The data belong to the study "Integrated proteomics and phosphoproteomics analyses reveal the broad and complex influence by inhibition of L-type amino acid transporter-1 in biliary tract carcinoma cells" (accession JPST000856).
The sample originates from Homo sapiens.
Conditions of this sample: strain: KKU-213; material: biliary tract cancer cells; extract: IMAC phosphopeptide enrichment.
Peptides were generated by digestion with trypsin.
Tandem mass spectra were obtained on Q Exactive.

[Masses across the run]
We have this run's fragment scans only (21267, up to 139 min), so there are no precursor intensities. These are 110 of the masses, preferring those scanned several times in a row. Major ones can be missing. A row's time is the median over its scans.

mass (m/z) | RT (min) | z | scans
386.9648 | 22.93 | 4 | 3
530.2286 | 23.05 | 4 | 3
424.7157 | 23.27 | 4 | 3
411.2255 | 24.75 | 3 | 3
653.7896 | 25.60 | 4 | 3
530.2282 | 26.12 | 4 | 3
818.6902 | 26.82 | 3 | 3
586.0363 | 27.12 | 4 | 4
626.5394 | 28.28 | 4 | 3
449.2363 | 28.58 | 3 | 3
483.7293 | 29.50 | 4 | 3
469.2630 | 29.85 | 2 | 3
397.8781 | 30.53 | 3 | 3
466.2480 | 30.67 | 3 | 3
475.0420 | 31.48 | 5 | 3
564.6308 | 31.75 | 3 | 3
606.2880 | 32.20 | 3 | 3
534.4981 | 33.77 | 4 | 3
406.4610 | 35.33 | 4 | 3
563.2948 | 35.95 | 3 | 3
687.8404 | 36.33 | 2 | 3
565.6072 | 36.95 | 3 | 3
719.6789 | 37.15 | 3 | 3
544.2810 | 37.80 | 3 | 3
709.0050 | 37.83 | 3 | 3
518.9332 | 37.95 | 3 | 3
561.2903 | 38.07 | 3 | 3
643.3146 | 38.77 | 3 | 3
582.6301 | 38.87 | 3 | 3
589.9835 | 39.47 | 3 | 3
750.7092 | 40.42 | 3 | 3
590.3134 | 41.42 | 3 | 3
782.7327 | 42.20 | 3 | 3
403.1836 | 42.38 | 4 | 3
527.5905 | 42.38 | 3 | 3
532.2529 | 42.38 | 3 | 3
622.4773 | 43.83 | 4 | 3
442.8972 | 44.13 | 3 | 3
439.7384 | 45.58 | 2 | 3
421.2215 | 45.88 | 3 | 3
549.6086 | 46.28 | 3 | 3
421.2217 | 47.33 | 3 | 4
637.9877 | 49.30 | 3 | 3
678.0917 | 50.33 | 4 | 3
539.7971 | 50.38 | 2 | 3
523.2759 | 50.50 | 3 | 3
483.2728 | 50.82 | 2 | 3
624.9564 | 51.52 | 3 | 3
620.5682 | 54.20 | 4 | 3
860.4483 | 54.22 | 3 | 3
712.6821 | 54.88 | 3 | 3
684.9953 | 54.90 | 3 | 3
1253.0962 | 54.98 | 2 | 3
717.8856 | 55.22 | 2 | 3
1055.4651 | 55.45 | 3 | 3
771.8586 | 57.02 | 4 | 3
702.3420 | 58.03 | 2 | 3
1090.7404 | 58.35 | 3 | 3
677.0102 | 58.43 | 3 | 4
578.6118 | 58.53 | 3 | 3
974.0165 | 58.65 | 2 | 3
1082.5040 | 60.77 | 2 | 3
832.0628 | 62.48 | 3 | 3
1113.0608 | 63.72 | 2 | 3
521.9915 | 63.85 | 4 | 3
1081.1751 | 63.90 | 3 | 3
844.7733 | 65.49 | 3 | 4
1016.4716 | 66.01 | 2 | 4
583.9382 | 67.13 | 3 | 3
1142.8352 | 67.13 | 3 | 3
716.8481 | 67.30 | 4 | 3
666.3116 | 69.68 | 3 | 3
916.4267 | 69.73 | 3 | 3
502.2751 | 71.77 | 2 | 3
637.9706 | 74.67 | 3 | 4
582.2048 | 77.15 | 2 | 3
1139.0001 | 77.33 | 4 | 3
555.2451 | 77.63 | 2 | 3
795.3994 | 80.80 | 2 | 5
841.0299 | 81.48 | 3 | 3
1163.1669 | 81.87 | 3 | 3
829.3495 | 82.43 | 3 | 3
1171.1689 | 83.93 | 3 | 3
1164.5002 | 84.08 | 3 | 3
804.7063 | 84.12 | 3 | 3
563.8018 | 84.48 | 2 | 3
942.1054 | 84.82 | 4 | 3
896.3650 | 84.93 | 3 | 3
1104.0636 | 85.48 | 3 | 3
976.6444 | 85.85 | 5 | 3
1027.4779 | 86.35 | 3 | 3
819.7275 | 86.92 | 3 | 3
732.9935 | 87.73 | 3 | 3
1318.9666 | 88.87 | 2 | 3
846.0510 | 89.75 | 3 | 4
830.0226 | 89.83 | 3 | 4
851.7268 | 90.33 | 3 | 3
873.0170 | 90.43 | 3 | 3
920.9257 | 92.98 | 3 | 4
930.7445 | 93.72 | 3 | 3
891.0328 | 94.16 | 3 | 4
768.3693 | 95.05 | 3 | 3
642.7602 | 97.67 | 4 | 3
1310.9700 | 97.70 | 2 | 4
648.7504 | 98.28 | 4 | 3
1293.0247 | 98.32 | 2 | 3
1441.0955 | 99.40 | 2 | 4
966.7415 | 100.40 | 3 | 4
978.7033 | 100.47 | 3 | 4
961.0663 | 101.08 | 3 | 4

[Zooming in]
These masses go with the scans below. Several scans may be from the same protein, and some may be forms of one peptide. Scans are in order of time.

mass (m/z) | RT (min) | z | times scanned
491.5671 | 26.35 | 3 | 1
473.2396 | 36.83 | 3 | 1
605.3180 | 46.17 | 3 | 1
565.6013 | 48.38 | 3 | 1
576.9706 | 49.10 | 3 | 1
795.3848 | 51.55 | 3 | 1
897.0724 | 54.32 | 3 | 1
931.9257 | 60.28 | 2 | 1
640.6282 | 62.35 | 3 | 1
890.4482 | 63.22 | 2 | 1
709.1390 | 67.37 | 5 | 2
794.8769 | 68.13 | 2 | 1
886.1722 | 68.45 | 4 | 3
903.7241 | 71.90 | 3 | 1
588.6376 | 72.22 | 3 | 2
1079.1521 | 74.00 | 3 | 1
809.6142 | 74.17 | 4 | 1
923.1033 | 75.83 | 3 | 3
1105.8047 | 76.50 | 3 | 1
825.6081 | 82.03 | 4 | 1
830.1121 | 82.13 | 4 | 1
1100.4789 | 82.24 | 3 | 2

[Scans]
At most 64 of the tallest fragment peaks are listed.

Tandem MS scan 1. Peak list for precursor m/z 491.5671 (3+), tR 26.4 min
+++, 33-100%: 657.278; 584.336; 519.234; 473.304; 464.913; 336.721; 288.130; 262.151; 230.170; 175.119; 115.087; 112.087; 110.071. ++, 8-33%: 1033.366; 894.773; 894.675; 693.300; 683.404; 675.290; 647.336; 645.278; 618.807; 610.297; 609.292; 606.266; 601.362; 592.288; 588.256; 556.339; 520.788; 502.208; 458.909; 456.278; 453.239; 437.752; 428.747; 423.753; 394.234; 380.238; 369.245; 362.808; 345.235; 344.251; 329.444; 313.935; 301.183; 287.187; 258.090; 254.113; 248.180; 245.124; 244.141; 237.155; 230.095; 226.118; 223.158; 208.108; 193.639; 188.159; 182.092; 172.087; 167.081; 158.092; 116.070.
Possible sequences:
#1 (+229.16)-RSQVSS(+79.97)PC(+57.02)SR (prob. 0.80)
#2 (+229.16)-RSQVS(+79.97)SPC(+57.02)SR (prob. 0.15)
Localization is not certain.
Source protein: Adenine DNA glycosylase (MUTYH, Q9UIF7)
Ion assignments (best match):
112.087: imm(R-NH3)
158.092: y1-NH3
175.119: y1
193.639: b1++
230.170: cleaved tag
237.155: b2++
244.141: y2-H2O
245.124: y2-NH3
262.151: y2
301.183: b3++
394.234: b5++
428.747: b6-H3PO4++
456.278: b2-NH3
458.909: p-H3PO4+++
473.304: b2
502.208: y4-NH3
519.234: y4
584.336: b3-NH3
588.256: y5-H3PO4
601.362: b3
675.290: y6-H3PO4
683.404: b4-NH3

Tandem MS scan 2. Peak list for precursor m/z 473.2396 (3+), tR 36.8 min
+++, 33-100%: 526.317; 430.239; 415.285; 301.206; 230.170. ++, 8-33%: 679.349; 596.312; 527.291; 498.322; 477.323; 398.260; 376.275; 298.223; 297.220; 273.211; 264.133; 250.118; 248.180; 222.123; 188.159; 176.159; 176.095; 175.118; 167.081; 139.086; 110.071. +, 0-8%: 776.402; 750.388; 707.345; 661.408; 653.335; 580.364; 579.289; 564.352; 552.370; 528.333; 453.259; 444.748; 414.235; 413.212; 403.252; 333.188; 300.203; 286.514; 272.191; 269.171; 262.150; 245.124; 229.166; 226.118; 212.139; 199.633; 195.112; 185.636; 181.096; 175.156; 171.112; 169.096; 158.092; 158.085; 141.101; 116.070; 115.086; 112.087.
Possible sequences:
#1 (+229.16)-APQPTS(+79.97)PPASR (prob. 0.95)
Source protein: Probable E3 ubiquitin-protein ligase DTX2 (DTX2, Q86UW9)
Ion assignments:
112.087: imm(R-NH3)
158.092: y1-NH3
175.118: y1
230.170: cleaved tag
245.124: y2-NH3
262.150: y2
273.211: a1
301.206: b1
333.188: y3
398.260: b2
413.212: y4-NH3
430.239: y4
498.322: a3
526.317: b3
527.291: y5
596.312: y6-H3PO4

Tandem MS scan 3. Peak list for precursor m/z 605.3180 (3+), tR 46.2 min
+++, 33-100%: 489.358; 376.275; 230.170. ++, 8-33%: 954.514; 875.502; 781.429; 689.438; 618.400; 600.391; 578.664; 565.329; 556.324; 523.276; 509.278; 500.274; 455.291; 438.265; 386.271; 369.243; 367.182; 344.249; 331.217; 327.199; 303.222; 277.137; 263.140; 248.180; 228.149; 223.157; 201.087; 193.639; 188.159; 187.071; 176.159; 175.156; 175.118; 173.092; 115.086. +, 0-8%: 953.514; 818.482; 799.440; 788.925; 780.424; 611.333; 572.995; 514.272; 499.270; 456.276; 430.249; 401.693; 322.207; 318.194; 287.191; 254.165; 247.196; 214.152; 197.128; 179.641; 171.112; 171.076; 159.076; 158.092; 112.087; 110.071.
Possible sequences:
#1 (+229.16)-RS(+79.97)PTSTGEAELK(+229.16) (prob. 0.95)
Source protein: MAP/microtubule affinity-regulating kinase 4 (MARK4, Q96L34)
Ion assignments:
112.087: imm(R-NH3)
193.639: b1++
228.149: b2-H3PO4++
230.170: cleaved tag
277.137: b2++
327.199: b4-H3PO4++
367.182: b4-H2O++
376.275: y1
386.271: b1
455.291: b2-H3PO4
489.358: y2
514.272: b8-H3PO4++
600.391: y3-H2O
618.400: y3
689.438: y4
818.482: y5
875.502: y6

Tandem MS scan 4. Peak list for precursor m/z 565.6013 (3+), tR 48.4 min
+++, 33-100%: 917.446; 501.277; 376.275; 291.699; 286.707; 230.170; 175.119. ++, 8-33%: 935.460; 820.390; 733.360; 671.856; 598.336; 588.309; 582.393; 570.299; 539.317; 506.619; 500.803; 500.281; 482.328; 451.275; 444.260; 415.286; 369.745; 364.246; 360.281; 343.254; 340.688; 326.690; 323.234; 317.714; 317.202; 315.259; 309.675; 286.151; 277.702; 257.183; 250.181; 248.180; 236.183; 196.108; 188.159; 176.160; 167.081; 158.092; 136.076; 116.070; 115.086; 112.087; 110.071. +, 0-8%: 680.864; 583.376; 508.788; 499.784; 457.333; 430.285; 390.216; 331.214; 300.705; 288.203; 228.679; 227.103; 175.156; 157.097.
Possible sequences:
#1 (+229.16)-IRT(+79.97)PSYS(+79.97)PTQR (prob. 0.95)
Source protein: Histone-lysine N-methyltransferase 2A (KMT2A, Q03164)
Ion assignments:
112.087: imm(R-NH3)
136.076: imm(Y)
158.092: y1-NH3
175.119: y1
230.170: cleaved tag
250.181: b2++
286.151: y2-NH3
291.699: b3-H3PO4++
315.259: a1
340.688: b3++
343.254: b1
482.328: b2-NH3
501.277: y4
570.299: y5-H3PO4
582.393: b3-H3PO4
733.360: y6-H3PO4
820.390: y7-H3PO4
917.446: y8-H3PO4

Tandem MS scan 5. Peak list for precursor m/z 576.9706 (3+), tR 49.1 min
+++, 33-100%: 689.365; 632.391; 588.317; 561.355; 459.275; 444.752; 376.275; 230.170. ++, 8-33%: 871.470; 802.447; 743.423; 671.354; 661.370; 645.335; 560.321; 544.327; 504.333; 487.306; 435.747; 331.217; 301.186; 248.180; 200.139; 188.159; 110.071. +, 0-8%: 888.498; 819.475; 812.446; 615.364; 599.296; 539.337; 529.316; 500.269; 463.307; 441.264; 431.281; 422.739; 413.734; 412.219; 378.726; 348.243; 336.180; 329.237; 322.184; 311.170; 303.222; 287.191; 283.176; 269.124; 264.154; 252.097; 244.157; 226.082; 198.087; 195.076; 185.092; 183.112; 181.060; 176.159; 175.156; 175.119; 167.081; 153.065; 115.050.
Possible sequences:
#1 (+229.16)-TQETLS(+79.97)QAGQK(+229.16) (prob. 0.98)
Source protein: Tumor protein D54 (TPD52L2, O43399)
Ion assignments:
230.170: cleaved tag
244.157: y2-NH3++
303.222: a1
331.217: b1
376.275: y1
431.281: a2
441.264: b2-H2O
459.275: b2
487.306: y2-NH3
504.333: y2
544.327: y3-NH3
560.321: a3
561.355: y3
588.317: b3
615.364: y4-NH3
632.391: y4
661.370: a4
671.354: b4-H2O
689.365: b4
743.423: y5-NH3
802.447: b5
871.470: b6-H3PO4

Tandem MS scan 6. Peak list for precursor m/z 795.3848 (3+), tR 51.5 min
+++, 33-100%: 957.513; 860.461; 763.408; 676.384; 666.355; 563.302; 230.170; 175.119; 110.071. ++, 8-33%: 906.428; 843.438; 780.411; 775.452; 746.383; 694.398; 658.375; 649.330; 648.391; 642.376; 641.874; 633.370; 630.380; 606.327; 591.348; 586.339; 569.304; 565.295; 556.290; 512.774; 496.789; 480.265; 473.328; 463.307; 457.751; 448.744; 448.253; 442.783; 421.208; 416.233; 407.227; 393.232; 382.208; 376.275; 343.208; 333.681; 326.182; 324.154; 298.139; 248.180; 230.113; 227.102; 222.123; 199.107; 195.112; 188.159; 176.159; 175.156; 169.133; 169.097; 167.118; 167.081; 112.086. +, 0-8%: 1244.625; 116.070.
Possible sequences:
#1 (+229.16)-YSTLHT(+79.97)QSAEPPPPPEPAR (prob. 0.80)
#2 (+229.16)-YST(+79.97)LHTQSAEPPPPPEPAR (prob. 0.15)
Localization is not certain.
Source protein: CD99 antigen-like protein 2 (CD99L2, Q8TCZ2)
Ion assignments (best match):
110.071: imm(H)
112.086: imm(R-NH3)
167.118: int(PP-CO)
169.097: int(PA)
175.119: y1
195.112: int(PP)
199.107: int(EP-CO)
227.102: int(EP)
230.170: cleaved tag
298.139: int(AEP)
324.154: int(EPP)
326.182: y3-NH3
333.681: y6++
343.208: y3
382.208: y7++
393.232: b1
407.227: b5-H2O++
416.233: b5++
421.208: int(EPPP)
457.751: b6-H3PO4++
480.265: b2
563.302: b3-H2O
565.295: b8-H3PO4++
569.304: y5
649.330: y6-NH3
666.355: y6
676.384: b4-H2O
694.398: b4
746.383: y7-NH3
763.408: y7
843.438: y8-NH3
860.461: y8
957.513: y9
1244.625: y12

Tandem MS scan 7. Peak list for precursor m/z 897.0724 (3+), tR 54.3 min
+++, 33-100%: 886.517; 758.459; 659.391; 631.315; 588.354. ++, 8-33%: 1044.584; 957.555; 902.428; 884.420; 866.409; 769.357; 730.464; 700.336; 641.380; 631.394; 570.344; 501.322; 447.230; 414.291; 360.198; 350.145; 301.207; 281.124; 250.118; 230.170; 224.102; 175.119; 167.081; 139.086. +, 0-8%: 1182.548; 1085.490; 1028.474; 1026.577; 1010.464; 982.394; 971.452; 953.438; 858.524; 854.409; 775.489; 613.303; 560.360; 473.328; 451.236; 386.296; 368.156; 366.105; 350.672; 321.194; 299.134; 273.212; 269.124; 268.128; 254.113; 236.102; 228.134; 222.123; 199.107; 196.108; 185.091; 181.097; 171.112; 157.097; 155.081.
Possible sequences:
#1 (+229.16)-ALSSAVQASPTS(+79.97)PGGSPSS(+79.97)PSSGQR (prob. 0.80)
#2 (+229.16)-ALSSAVQASPT(+79.97)SPGGSPSS(+79.97)PSSGQR (prob. 0.10)
Localization is not certain.
Source protein: Histone-lysine N-methyltransferase 2A (KMT2A, Q03164)
Ion assignments (best match):
155.081: int(PG)
157.097: int(SP-CO)
167.081: int(SP-H2O)
171.112: int(AV)
175.119: y1
181.097: int(PT-H2O)
185.091: int(SP)
199.107: int(PT)
228.134: int(VQ)
230.170: cleaved tag
273.212: a1
299.134: int(PGGS)
301.207: b1
350.672: y7-H3PO4++
360.198: y3
366.105: int(PTS(+79.97))
386.296: a2
414.291: b2
447.230: y4
473.328: a3
501.322: b3
560.360: a4
570.344: b4-H2O
588.354: b4
613.303: y6-H2O
631.315: y6
631.394: a5
641.380: b5-H2O
659.391: b5
700.336: y7-H3PO4
730.464: a6
758.459: b6
858.524: a7
884.420: y9-H3PO4
886.517: b7
957.555: b8
971.452: y10-H3PO4
982.394: y9
1026.577: b9-H2O
1028.474: y11-H3PO4
1044.584: b9
1085.490: y12-H3PO4
1182.548: y13-H3PO4

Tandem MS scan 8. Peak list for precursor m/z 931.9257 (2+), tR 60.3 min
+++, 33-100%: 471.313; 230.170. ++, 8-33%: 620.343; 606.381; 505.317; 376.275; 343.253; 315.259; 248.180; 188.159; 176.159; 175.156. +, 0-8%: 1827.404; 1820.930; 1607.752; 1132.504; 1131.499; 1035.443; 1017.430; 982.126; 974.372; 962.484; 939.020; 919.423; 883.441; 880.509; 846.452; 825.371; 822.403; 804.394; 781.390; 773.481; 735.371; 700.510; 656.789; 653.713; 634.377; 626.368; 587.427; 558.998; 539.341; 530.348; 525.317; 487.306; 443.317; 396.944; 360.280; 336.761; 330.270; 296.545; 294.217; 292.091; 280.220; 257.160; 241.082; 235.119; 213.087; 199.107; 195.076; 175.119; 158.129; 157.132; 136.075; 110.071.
Possible sequences:
#1 (+229.16)-LQYPDDS(+79.97)DDEK(+229.16) (prob. 0.99)
Source protein: Nectin-1 (NECTIN1, Q15223)
Ion assignments:
136.075: imm(Y)
230.170: cleaved tag
315.259: a1
343.253: b1
376.275: y1
443.317: a2
471.313: b2
487.306: y2-H2O
505.317: y2
606.381: a3
620.343: y3
634.377: b3
735.371: y4
804.394: y5-H3PO4
846.452: b5
919.423: y6-H3PO4
1131.499: y8-H3PO4
1132.504: y8-H3PO4 isotope

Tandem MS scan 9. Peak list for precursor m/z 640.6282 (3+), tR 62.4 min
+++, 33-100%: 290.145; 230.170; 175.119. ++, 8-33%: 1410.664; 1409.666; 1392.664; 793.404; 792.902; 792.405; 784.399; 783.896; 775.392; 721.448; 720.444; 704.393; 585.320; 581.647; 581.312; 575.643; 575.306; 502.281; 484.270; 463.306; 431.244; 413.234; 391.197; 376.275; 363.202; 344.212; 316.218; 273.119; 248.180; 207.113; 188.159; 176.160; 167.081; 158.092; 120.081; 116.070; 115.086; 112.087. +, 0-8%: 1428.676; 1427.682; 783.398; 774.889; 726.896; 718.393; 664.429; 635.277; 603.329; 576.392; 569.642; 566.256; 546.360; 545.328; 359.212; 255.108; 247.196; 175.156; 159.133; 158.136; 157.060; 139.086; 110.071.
Possible sequences:
#1 (+229.16)-NSAT(+79.97)FK(+229.16)S(+79.97)FEDR (prob. 0.95)
Source protein: Tumor protein D54 (TPD52L2, O43399)
Ion assignments:
112.087: imm(R-NH3)
120.081: imm(F)
158.092: y1-NH3
175.119: y1
230.170: cleaved tag
273.119: y2-NH3
290.145: y2
316.218: a1
344.212: b1
413.234: b2-H2O
431.244: b2
484.270: b3-H2O
502.281: b3
545.328: b6-H3PO4++
566.256: y4
585.320: b4-H3PO4
635.277: y5-H3PO4

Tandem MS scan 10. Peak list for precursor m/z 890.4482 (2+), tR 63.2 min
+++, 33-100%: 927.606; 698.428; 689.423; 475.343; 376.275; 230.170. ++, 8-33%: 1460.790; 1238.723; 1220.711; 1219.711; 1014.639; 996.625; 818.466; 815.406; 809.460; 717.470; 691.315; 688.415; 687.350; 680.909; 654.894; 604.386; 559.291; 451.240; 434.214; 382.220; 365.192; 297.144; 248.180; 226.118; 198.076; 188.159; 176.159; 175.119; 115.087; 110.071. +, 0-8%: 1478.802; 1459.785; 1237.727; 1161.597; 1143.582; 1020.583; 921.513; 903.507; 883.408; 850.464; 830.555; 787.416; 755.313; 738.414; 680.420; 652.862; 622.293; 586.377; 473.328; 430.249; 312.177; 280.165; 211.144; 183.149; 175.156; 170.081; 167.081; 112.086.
Possible sequences:
#1 (+42.01)-M(+15.99)DPQRS(+79.97)PLLEVK(+229.16) (prob. 0.99)
Source protein: Kinesin-like protein KIFC1 (KIFC1, Q9BW19)
Ion assignments:
112.086: imm(R-NH3)
230.170: cleaved tag
376.275: y1
382.220: int(PQR)
475.343: y2
586.377: y3-H2O
604.386: y3
622.293: b5-CH4SO
689.423: y10-H3PO4++
717.470: y4
738.414: y10++
755.313: b6-H3PO4
787.416: y11-NH3++
830.555: y5
927.606: y6
996.625: y7-H3PO4

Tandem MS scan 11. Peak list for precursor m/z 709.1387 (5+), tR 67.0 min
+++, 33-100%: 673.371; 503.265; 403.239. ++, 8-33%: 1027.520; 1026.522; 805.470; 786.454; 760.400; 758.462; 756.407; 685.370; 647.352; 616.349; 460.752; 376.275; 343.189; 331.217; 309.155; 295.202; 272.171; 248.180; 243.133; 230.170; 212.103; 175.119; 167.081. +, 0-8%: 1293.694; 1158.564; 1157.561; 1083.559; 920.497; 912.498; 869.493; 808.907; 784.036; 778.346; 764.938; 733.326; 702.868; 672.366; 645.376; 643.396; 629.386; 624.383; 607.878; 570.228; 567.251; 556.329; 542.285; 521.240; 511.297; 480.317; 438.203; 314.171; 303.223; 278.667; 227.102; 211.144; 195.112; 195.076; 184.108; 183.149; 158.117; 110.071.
Possible sequences:
#1 (+229.16)-TGDLGIPPNPEDRS(+79.97)PSPEPIY(+79.97)N(+0.98)SEGK(+229.16)R (prob. 0.85)
Source protein: Isoform 4 of Splicing factor 1 (SF1, Q15637-4) (or a close relative)
Ion assignments:
175.119: y1
183.149: int(IP-CO)
184.108: int(PN-CO)
195.112: int(PP)
211.144: int(IP)
212.103: int(PN)
227.102: int(PE)
230.170: cleaved tag
295.202: y3++
303.223: a1
309.155: int(PPN)
331.217: b1
403.239: y5++
460.752: y6++
503.265: b3
616.349: b4
645.376: a5
673.371: b5
758.462: a6
786.454: b6
805.470: y5
920.497: y6

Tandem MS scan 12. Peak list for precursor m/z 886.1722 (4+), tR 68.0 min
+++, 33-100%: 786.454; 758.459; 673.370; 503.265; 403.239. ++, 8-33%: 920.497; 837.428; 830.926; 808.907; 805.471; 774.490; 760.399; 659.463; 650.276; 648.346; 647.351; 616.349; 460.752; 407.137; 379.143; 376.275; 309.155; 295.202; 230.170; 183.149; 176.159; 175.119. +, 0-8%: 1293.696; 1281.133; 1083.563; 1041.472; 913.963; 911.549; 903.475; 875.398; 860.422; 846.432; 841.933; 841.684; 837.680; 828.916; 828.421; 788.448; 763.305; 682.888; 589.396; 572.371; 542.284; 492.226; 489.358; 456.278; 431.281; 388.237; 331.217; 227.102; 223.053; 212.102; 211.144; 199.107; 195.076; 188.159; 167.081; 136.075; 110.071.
The same neutral mass as scan 11, at another charge. Recurring here: scan 11's b5, b6, y1, y3++, y5, y5++, y6 and y6++.
Possible sequences:
#1 (+229.16)-TGDLGIPPNPEDRS(+79.97)PSPEPIY(+79.97)N(+0.98)SEGK(+229.16)R (prob. 0.90)
Source protein: Isoform 4 of Splicing factor 1 (SF1, Q15637-4) (or a close relative)
Ion assignments:
136.075: imm(Y)
175.119: y1
183.149: int(IP-CO)
199.107: int(PE-CO)
211.144: int(IP)
212.102: int(PN)
227.102: int(PE)
230.170: cleaved tag
295.202: y3++
309.155: int(PPN)
331.217: b1
388.237: b2
403.239: y5++
460.752: y6++
503.265: b3
572.371: y3-NH3
589.396: y3
616.349: b4
650.276: int(PPNPED)
673.370: b5
758.459: a6
786.454: b6
788.448: y5-NH3
805.471: y5
830.926: b14-H3PO4++
903.475: y6-NH3
920.497: y6

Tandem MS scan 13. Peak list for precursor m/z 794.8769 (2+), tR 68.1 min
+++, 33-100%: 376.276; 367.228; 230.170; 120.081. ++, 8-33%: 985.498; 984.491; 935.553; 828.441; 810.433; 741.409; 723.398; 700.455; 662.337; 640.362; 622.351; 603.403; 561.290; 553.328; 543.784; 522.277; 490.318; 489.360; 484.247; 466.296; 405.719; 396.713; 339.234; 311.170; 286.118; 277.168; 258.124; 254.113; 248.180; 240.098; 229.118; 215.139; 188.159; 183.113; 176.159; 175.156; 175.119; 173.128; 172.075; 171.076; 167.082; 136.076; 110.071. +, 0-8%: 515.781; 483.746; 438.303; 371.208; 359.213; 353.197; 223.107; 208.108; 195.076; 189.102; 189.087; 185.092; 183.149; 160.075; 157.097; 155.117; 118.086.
Possible sequences:
#1 (+229.16)-HVSSTSSS(+79.97)FLEV (prob. 0.55)
#2 (+229.16)-HVSSTSS(+79.97)SFLEV (prob. 0.25)
#3 (+229.16)-HVSSTS(+79.97)SSFLEV (prob. 0.15)
Localization is not certain.
Source protein: Calcium-transporting ATPase type 2C member 1 (ATP2C1, P98194)
Ion assignments (best match):
110.071: imm(H)
118.086: y1
120.081: imm(F)
229.118: y2-H2O
230.170: cleaved tag
339.234: a1
367.228: b1
405.719: b6-H2O++
438.303: a2
466.296: b2
553.328: b3
622.351: b4-H2O
640.362: b4
723.398: b5-H2O
741.409: b5
810.433: b6-H2O
828.441: b6
984.491: b8-H3PO4

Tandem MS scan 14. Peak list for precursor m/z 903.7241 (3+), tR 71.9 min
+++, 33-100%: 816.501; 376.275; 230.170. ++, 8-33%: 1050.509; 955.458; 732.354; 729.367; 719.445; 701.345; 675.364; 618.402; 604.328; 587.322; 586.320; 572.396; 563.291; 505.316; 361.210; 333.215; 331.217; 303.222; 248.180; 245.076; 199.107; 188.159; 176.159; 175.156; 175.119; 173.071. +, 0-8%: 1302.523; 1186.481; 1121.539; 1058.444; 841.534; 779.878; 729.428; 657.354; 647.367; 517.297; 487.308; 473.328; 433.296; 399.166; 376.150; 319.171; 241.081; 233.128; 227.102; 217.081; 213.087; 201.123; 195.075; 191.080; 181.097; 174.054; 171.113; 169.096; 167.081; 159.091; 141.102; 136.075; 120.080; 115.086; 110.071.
Possible sequences:
#1 (+229.16)-TWSAPYDGERPS(+79.97)PEPS(+79.97)PFGSR (prob. 0.98)
Source protein: FHF complex subunit HOOK-interacting protein 1B (FHIP1B, Q8N612)
Ion assignments:
120.080: imm(F)
136.075: imm(Y)
159.091: imm(W)
175.119: y1
230.170: cleaved tag
303.222: a1
319.171: y3
331.217: b1
376.150: int(PYD)
517.297: b2
563.291: y5
586.320: b3-H2O
604.328: b3
647.367: a4
657.354: b4-H2O
675.364: b4
729.367: y7-H3PO4
779.878: b12-H3PO4++
955.458: y9-H3PO4
1050.509: b7

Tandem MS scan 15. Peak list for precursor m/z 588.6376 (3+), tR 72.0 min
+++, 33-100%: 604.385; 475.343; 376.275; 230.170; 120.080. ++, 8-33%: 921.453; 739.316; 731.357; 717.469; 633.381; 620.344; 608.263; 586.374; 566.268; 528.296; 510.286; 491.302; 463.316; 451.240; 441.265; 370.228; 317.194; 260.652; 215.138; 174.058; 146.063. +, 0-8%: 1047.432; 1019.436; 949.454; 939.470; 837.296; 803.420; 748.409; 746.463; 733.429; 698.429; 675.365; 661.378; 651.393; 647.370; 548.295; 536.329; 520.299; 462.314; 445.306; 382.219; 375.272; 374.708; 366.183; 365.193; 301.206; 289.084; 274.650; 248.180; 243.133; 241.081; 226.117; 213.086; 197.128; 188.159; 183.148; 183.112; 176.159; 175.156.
Compared with scan 10, this peptide measures about 15.99 Da lighter. Recurring here: scan 10's y1, y2, y3 and y4.
Possible sequences:
#1 (+42.01)-MDPQRS(+79.97)PLLEVK(+229.16) (prob. 0.99)
Source protein: Kinesin-like protein KIFC1 (KIFC1, Q9BW19)
Ion assignments:
146.063: a1
174.058: b1
213.086: int(DP)
215.138: int(LE-CO)
226.117: int(PQ)
230.170: cleaved tag
243.133: int(LE)
289.084: b2
376.275: y1
382.219: int(PQR)
475.343: y2
586.374: y3-H2O
604.385: y3
717.469: y4
739.316: b6-H3PO4
837.296: b6
949.454: b8-H3PO4
1019.436: a8
1047.432: b8

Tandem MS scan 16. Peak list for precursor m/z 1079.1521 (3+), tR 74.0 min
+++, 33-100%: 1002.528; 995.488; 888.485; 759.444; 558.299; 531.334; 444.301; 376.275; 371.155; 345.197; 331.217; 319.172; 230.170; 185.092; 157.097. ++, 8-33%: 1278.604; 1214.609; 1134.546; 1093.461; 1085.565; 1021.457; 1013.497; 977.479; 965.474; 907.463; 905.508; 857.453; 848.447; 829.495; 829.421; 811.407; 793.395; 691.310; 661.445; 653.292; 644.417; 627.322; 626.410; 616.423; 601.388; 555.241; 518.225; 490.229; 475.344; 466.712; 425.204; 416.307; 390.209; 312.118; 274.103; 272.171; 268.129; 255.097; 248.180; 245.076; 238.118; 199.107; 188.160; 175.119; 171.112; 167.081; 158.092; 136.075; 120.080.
Possible sequences:
#1 (+229.16)-TISIDENM(+15.99)EPSPTGDFYPSPSS(+79.97)PAAGSR (prob. 0.90)
#2 (+229.16)-TISIDENM(+15.99)EPSPTGDFYPS(+79.97)PSSPAAGSR (prob. 0.05)
Localization is not certain.
Source protein: Nuclear factor 1 B-type (NFIB, O00712)
Ion assignments (best match):
120.080: imm(F)
136.075: imm(Y)
157.097: int(PS-CO)
158.092: y1-NH3
167.081: int(PS-H2O)
171.112: int(PT-CO)
175.119: y1
185.092: int(PS)
199.107: int(PT)
230.170: cleaved tag
245.076: int(DE)
274.103: int(TGD)
319.172: y3
331.217: b1
371.155: int(PTGD)
390.209: y4
416.307: a2
444.301: b2
518.225: int(PTGDF)
531.334: b3
555.241: int(PSPTGD)
558.299: y6
616.423: a4
626.410: b4-H2O
627.322: y7-H3PO4
644.417: b4
759.444: b5
811.407: y9-H3PO4
888.485: b6
995.488: y11-H3PO4
1002.528: b7
1085.565: b8-CH4SO
1093.461: y11
1214.609: b9-CH4SO
1278.604: b9

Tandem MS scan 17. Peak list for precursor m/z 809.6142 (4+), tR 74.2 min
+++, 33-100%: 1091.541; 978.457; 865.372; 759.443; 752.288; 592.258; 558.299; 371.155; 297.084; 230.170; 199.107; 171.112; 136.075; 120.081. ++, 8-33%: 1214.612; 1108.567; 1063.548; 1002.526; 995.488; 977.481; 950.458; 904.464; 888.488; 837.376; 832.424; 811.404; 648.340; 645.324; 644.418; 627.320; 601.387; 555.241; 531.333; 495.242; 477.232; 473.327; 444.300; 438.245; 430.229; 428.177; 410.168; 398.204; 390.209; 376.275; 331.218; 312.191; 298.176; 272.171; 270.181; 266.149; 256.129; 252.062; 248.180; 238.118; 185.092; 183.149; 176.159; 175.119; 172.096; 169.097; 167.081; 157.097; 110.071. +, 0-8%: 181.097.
Possible sequences:
#1 (+229.16)-TISIDENM(+15.99)EPSPTGDFYPSPSS(+79.97)PAAGSR (prob. 0.30)
#2 (+229.16)-TISIDENM(+15.99)EPSPTGDFYPS(+79.97)PSSPAAGSR (prob. 0.30)
#3 (+229.16)-TISIDENM(+15.99)EPSPTGDFYPSPS(+79.97)SPAAGSR (prob. 0.10)
#4 (+229.16)-TISIDENM(+15.99)EPSPTGDFY(+79.97)PSPSSPAAGSR (prob. 0.10)
Localization is not certain.
Source protein: Nuclear factor 1 B-type (NFIB, O00712), if the peptide is right
Ion assignments (best match):
120.081: imm(F)
136.075: imm(Y)
175.119: y1
230.170: cleaved tag
238.118: int(PTG-H2O)
256.129: int(PTG)
331.218: b1
371.155: int(PTGD)
390.209: y4
444.300: b2
531.333: b3
555.241: int(PSPTGD)
558.299: y6
627.320: y7-H3PO4
644.418: b4
759.443: b5
811.404: y9-H3PO4
888.488: b6
995.488: y11-H3PO4
1002.526: b7
1214.612: b9-CH4SO

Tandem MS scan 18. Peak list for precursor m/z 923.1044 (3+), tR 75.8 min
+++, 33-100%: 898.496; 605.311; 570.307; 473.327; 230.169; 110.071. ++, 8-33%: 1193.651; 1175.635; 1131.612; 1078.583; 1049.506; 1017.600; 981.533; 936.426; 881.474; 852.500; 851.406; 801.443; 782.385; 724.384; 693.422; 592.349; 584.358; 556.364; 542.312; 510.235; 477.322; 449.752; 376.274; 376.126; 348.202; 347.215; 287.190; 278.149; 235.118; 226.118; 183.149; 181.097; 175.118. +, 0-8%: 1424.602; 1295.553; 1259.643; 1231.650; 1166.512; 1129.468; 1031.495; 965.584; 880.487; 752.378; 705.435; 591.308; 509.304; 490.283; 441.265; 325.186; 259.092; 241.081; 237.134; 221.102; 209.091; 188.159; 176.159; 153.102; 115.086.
Possible sequences:
#1 (+229.16)-GPGEPDS(+79.97)PTPLHPPT(+79.97)PPILSTDR (prob. 0.90)
#2 (+229.16)-GPGEPDSPT(+79.97)PLHPPT(+79.97)PPILSTDR (prob. 0.05)
Localization is not certain.
Source protein: Histone-lysine N-methyltransferase 2A (KMT2A, Q03164)
Ion assignments (best match):
110.071: imm(H)
175.118: y1
230.169: cleaved tag
235.118: int(HP)
287.190: b1
348.202: int(PLH)
376.126: int(PPT(+79.97))
441.265: b3
449.752: y8++
542.312: a4
570.307: b4
591.308: y5
782.385: b6
801.443: y7
851.406: b7-H3PO4
880.487: y8-H2O
881.474: y8-NH3
898.496: y8
981.533: y9-H3PO4
1049.506: b9-H3PO4
1078.583: y10-H3PO4
1129.468: b9-H2O
1175.635: y11-H3PO4
1259.643: b11-H3PO4

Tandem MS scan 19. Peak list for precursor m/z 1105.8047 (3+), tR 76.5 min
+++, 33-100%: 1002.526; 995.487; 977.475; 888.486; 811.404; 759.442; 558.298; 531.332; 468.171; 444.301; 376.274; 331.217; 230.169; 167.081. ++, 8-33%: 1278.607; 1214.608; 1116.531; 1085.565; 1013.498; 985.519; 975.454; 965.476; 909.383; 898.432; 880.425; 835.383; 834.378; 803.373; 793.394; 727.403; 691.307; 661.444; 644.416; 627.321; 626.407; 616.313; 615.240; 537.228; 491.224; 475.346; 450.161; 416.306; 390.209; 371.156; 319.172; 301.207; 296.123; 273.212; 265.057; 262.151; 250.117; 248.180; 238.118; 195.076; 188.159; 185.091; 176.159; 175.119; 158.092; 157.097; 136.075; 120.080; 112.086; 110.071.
Against scan 16, the neutral mass is about 79.96 Da heavier. The peaks in common include that scan's b5, b6, b7, b9, y1, y3, y4 and y6.
Possible sequences:
#1 (+229.16)-TISIDENM(+15.99)EPS(+79.97)PTGDFYPSPSS(+79.97)PAAGSR (prob. 0.80)
#2 (+229.16)-TISIDENM(+15.99)EPSPT(+79.97)GDFYPSPSS(+79.97)PAAGSR (prob. 0.10)
#3 (+229.16)-TISIDENM(+15.99)EPSPTGDFY(+79.97)PSPSS(+79.97)PAAGSR (prob. 0.10)
Localization is not certain.
Source protein: Nuclear factor 1 B-type (NFIB, O00712)
Ion assignments (best match):
112.086: imm(R-NH3)
120.080: imm(F)
136.075: imm(Y)
157.097: int(PS-CO)
158.092: y1-NH3
167.081: int(PS-H2O)
175.119: y1
185.091: int(PS)
230.169: cleaved tag
262.151: y2
265.057: int(PS(+79.97))
319.172: y3
331.217: b1
371.156: int(PTGD)
390.209: y4
416.306: a2
444.301: b2
531.332: b3
558.298: y6
626.407: b4-H2O
627.321: y7-H3PO4
644.416: b4
759.442: b5
811.404: y9-H3PO4
888.486: b6
898.432: y10-H3PO4
909.383: y9
995.487: y11-H3PO4
1002.526: b7
1085.565: b8-CH4SO
1214.608: b9-CH4SO
1278.607: b9

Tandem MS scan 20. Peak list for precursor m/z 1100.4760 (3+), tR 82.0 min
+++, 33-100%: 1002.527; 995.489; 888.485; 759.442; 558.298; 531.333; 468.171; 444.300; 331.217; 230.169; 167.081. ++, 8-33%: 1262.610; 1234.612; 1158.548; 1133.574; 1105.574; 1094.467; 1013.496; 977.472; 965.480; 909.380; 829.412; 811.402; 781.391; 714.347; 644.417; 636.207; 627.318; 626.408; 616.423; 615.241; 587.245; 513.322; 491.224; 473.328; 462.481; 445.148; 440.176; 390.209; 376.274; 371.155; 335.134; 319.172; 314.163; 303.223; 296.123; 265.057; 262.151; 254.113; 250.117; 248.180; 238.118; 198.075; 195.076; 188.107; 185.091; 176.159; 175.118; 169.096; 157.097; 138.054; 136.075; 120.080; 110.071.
Against scan 16, this peptide measures about 63.97 Da heavier. Recurring here: that scan's b4, b5, b6, b7, y1, y3, y4 and y6.
Possible sequences:
#1 (+229.16)-TISIDENMEPS(+79.97)PTGDFYPSPSS(+79.97)PAAGSR (prob. 0.85)
#2 (+229.16)-TISIDENMEPSPT(+79.97)GDFYPSPSS(+79.97)PAAGSR (prob. 0.10)
Localization is not certain.
Source protein: Nuclear factor 1 B-type (NFIB, O00712)
Ion assignments (best match):
120.080: imm(F)
136.075: imm(Y)
157.097: int(PS-CO)
167.081: int(PS-H2O)
169.096: int(PA)
175.118: y1
185.091: int(PS)
230.169: cleaved tag
262.151: y2
265.057: int(PS(+79.97))
303.223: a1
314.163: y7-H3PO4++
319.172: y3
331.217: b1
371.155: int(PTGD)
390.209: y4
444.300: b2
513.322: b3-H2O
531.333: b3
558.298: y6
616.423: a4
626.408: b4-H2O
627.318: y7-H3PO4
644.417: b4
714.347: y8-H3PO4
759.442: b5
811.402: y9-H3PO4
888.485: b6
909.380: y9
995.489: y11-H3PO4
1002.527: b7
1094.467: p-H2O+++
1105.574: a8
1133.574: b8
1158.548: y12-H3PO4
1234.612: a9
1262.610: b9

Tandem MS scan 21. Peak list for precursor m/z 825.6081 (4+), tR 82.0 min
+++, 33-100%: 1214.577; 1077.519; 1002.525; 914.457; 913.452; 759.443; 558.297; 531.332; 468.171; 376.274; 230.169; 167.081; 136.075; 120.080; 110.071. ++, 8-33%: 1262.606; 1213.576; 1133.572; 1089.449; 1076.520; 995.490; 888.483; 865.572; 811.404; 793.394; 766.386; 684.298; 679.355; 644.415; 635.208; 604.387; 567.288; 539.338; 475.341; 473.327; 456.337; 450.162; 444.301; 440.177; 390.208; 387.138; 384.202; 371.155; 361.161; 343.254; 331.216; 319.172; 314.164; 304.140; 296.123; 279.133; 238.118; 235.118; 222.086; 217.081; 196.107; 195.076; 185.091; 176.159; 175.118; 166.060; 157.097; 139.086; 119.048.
The same neutral mass as scan 20, in a different charge state and at about the same time. Recurring here: that scan's b6, b7, b8, b9, y1, y3, y4 and y6.
Possible sequences:
#1 (+229.16)-TISIDENMEPS(+79.97)PTGDFYPSPSS(+79.97)PAAGSR (prob. 0.60)
#2 (+229.16)-TISIDENMEPSPTGDFY(+79.97)PSPSS(+79.97)PAAGSR (prob. 0.10)
#3 (+229.16)-TISIDENMEPSPT(+79.97)GDFYPSPSS(+79.97)PAAGSR (prob. 0.10)
#4 (+229.16)-TISIDENMEPSPTGDFYPS(+79.97)PSS(+79.97)PAAGSR (prob. 0.05)
Localization is not certain.
Source protein: Nuclear factor 1 B-type (NFIB, O00712)
Ion assignments (best match):
120.080: imm(F)
136.075: imm(Y)
175.118: y1
230.169: cleaved tag
314.164: y7-H3PO4++
319.172: y3
331.216: b1
371.155: int(PTGD)
390.208: y4
444.301: b2
531.332: b3
558.297: y6
635.208: int(PS(+79.97)PTGD)
644.415: b4
759.443: b5
811.404: y9-H3PO4
888.483: b6
995.490: y11-H3PO4
1002.525: b7
1133.572: b8
1262.606: b9

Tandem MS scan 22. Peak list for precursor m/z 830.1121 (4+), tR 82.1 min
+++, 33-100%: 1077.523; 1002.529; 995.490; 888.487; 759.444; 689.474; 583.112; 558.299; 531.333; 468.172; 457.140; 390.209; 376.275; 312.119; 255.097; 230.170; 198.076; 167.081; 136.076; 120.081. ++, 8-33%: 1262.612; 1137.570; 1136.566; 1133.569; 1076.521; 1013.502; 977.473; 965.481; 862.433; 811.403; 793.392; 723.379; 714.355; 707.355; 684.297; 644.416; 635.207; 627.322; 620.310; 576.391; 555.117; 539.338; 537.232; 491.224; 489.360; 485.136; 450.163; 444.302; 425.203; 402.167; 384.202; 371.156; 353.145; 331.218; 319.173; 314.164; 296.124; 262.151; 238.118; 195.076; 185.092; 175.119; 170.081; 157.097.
Possible sequences:
#1 (+229.16)-TISIDENM(+15.99)EPS(+79.97)PTGDFYPSPSS(+79.97)PAAGSR selected as M+2 (prob. 0.75)
#2 (+229.16)-TISIDENM(+15.99)EPSPTGDFY(+79.97)PSPSS(+79.97)PAAGSR selected as M+2 (prob. 0.10)
#3 (+229.16)-TISIDENM(+15.99)EPSPT(+79.97)GDFYPSPSS(+79.97)PAAGSR selected as M+2 (prob. 0.10)
Localization is not certain.
Source protein: Nuclear factor 1 B-type (NFIB, O00712)
Ion assignments (best match):
120.081: imm(F)
136.076: imm(Y)
175.119: y1
230.170: cleaved tag
262.151: y2
314.164: y7-H3PO4++
319.173: y3
331.218: b1
371.156: int(PTGD)
390.209: y4
444.302: b2
531.333: b3
558.299: y6
627.322: y7-H3PO4
635.207: int(PS(+79.97)PTGD)
644.416: b4
714.355: y8-H3PO4
759.444: b5
811.403: y9-H3PO4
888.487: b6
995.490: y11-H3PO4
1002.529: b7

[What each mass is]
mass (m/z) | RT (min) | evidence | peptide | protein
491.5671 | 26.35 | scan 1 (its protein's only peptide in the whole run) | (+229.16)-RSQVSS(+79.97)PC(+57.02)SR (site uncertain) | MUTYH (rests on one peptide)
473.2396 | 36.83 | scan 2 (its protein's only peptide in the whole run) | (+229.16)-APQPTS(+79.97)PPASR | DTX2 (rests on one peptide)
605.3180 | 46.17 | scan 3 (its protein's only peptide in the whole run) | (+229.16)-RS(+79.97)PTSTGEAELK(+229.16) | MARK4 (rests on one peptide)
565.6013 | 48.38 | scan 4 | (+229.16)-IRT(+79.97)PSYS(+79.97)PTQR | KMT2A
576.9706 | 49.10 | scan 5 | (+229.16)-TQETLS(+79.97)QAGQK(+229.16) | TPD52L2
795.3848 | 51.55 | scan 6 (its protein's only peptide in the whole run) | (+229.16)-YSTLHT(+79.97)QSAEPPPPPEPAR (site uncertain) | CD99L2 (rests on one peptide)
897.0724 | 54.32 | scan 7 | (+229.16)-ALSSAVQASPTS(+79.97)PGGSPSS(+79.97)PSSGQR (site uncertain) | KMT2A
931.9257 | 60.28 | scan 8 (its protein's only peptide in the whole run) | (+229.16)-LQYPDDS(+79.97)DDEK(+229.16) | NECTIN1 (rests on one peptide)
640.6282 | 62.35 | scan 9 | (+229.16)-NSAT(+79.97)FK(+229.16)S(+79.97)FEDR | TPD52L2
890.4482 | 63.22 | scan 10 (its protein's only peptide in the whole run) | (+42.01)-M(+15.99)DPQRS(+79.97)PLLEVK(+229.16) | KIFC1 (rests on one peptide)
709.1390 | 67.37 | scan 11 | (+229.16)-TGDLGIPPNPEDRS(+79.97)PSPEPIY(+79.97)N(+0.98)SEGK(+229.16)R | SF1 (or a close relative)
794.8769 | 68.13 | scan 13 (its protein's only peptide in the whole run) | (+229.16)-HVSSTSSS(+79.97)FLEV (site uncertain) | ATP2C1 (rests on one peptide)
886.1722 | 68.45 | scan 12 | (+229.16)-TGDLGIPPNPEDRS(+79.97)PSPEPIY(+79.97)N(+0.98)SEGK(+229.16)R | SF1 (or a close relative)
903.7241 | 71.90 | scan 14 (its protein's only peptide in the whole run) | (+229.16)-TWSAPYDGERPS(+79.97)PEPS(+79.97)PFGSR | FHIP1B (rests on one peptide)
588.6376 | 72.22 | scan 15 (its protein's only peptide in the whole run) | (+42.01)-MDPQRS(+79.97)PLLEVK(+229.16) | KIFC1 (rests on one peptide)
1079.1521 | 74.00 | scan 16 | (+229.16)-TISIDENM(+15.99)EPSPTGDFYPSPSS(+79.97)PAAGSR (site uncertain) | NFIB
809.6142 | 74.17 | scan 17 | (+229.16)-TISIDENM(+15.99)EPSPTGDFYPSPSS(+79.97)PAAGSR (only a guess) | NFIB, if the peptide is right
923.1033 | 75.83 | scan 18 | (+229.16)-GPGEPDS(+79.97)PTPLHPPT(+79.97)PPILSTDR (site uncertain) | KMT2A
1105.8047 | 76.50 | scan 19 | (+229.16)-TISIDENM(+15.99)EPS(+79.97)PTGDFYPSPSS(+79.97)PAAGSR (site uncertain) | NFIB
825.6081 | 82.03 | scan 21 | (+229.16)-TISIDENMEPS(+79.97)PTGDFYPSPSS(+79.97)PAAGSR (site uncertain) | NFIB
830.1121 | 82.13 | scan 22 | (+229.16)-TISIDENM(+15.99)EPS(+79.97)PTGDFYPSPSS(+79.97)PAAGSR selected as M+2 (site uncertain) | NFIB
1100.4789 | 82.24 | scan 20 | (+229.16)-TISIDENMEPS(+79.97)PTGDFYPSPSS(+79.97)PAAGSR (site uncertain) | NFIB

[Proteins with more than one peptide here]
- Scans 4, 7 and 18: 3 peptides of Histone-lysine N-methyltransferase 2A (KMT2A, Q03164). These scans cover residues 1831-1853, 2145-2155 and 3500-3524 of its 3969 residues.
- Scans 5 and 9: 2 peptides of Tumor protein D54 (TPD52L2, O43399). These scans cover residues 129-139 and 160-170 of its 206 residues.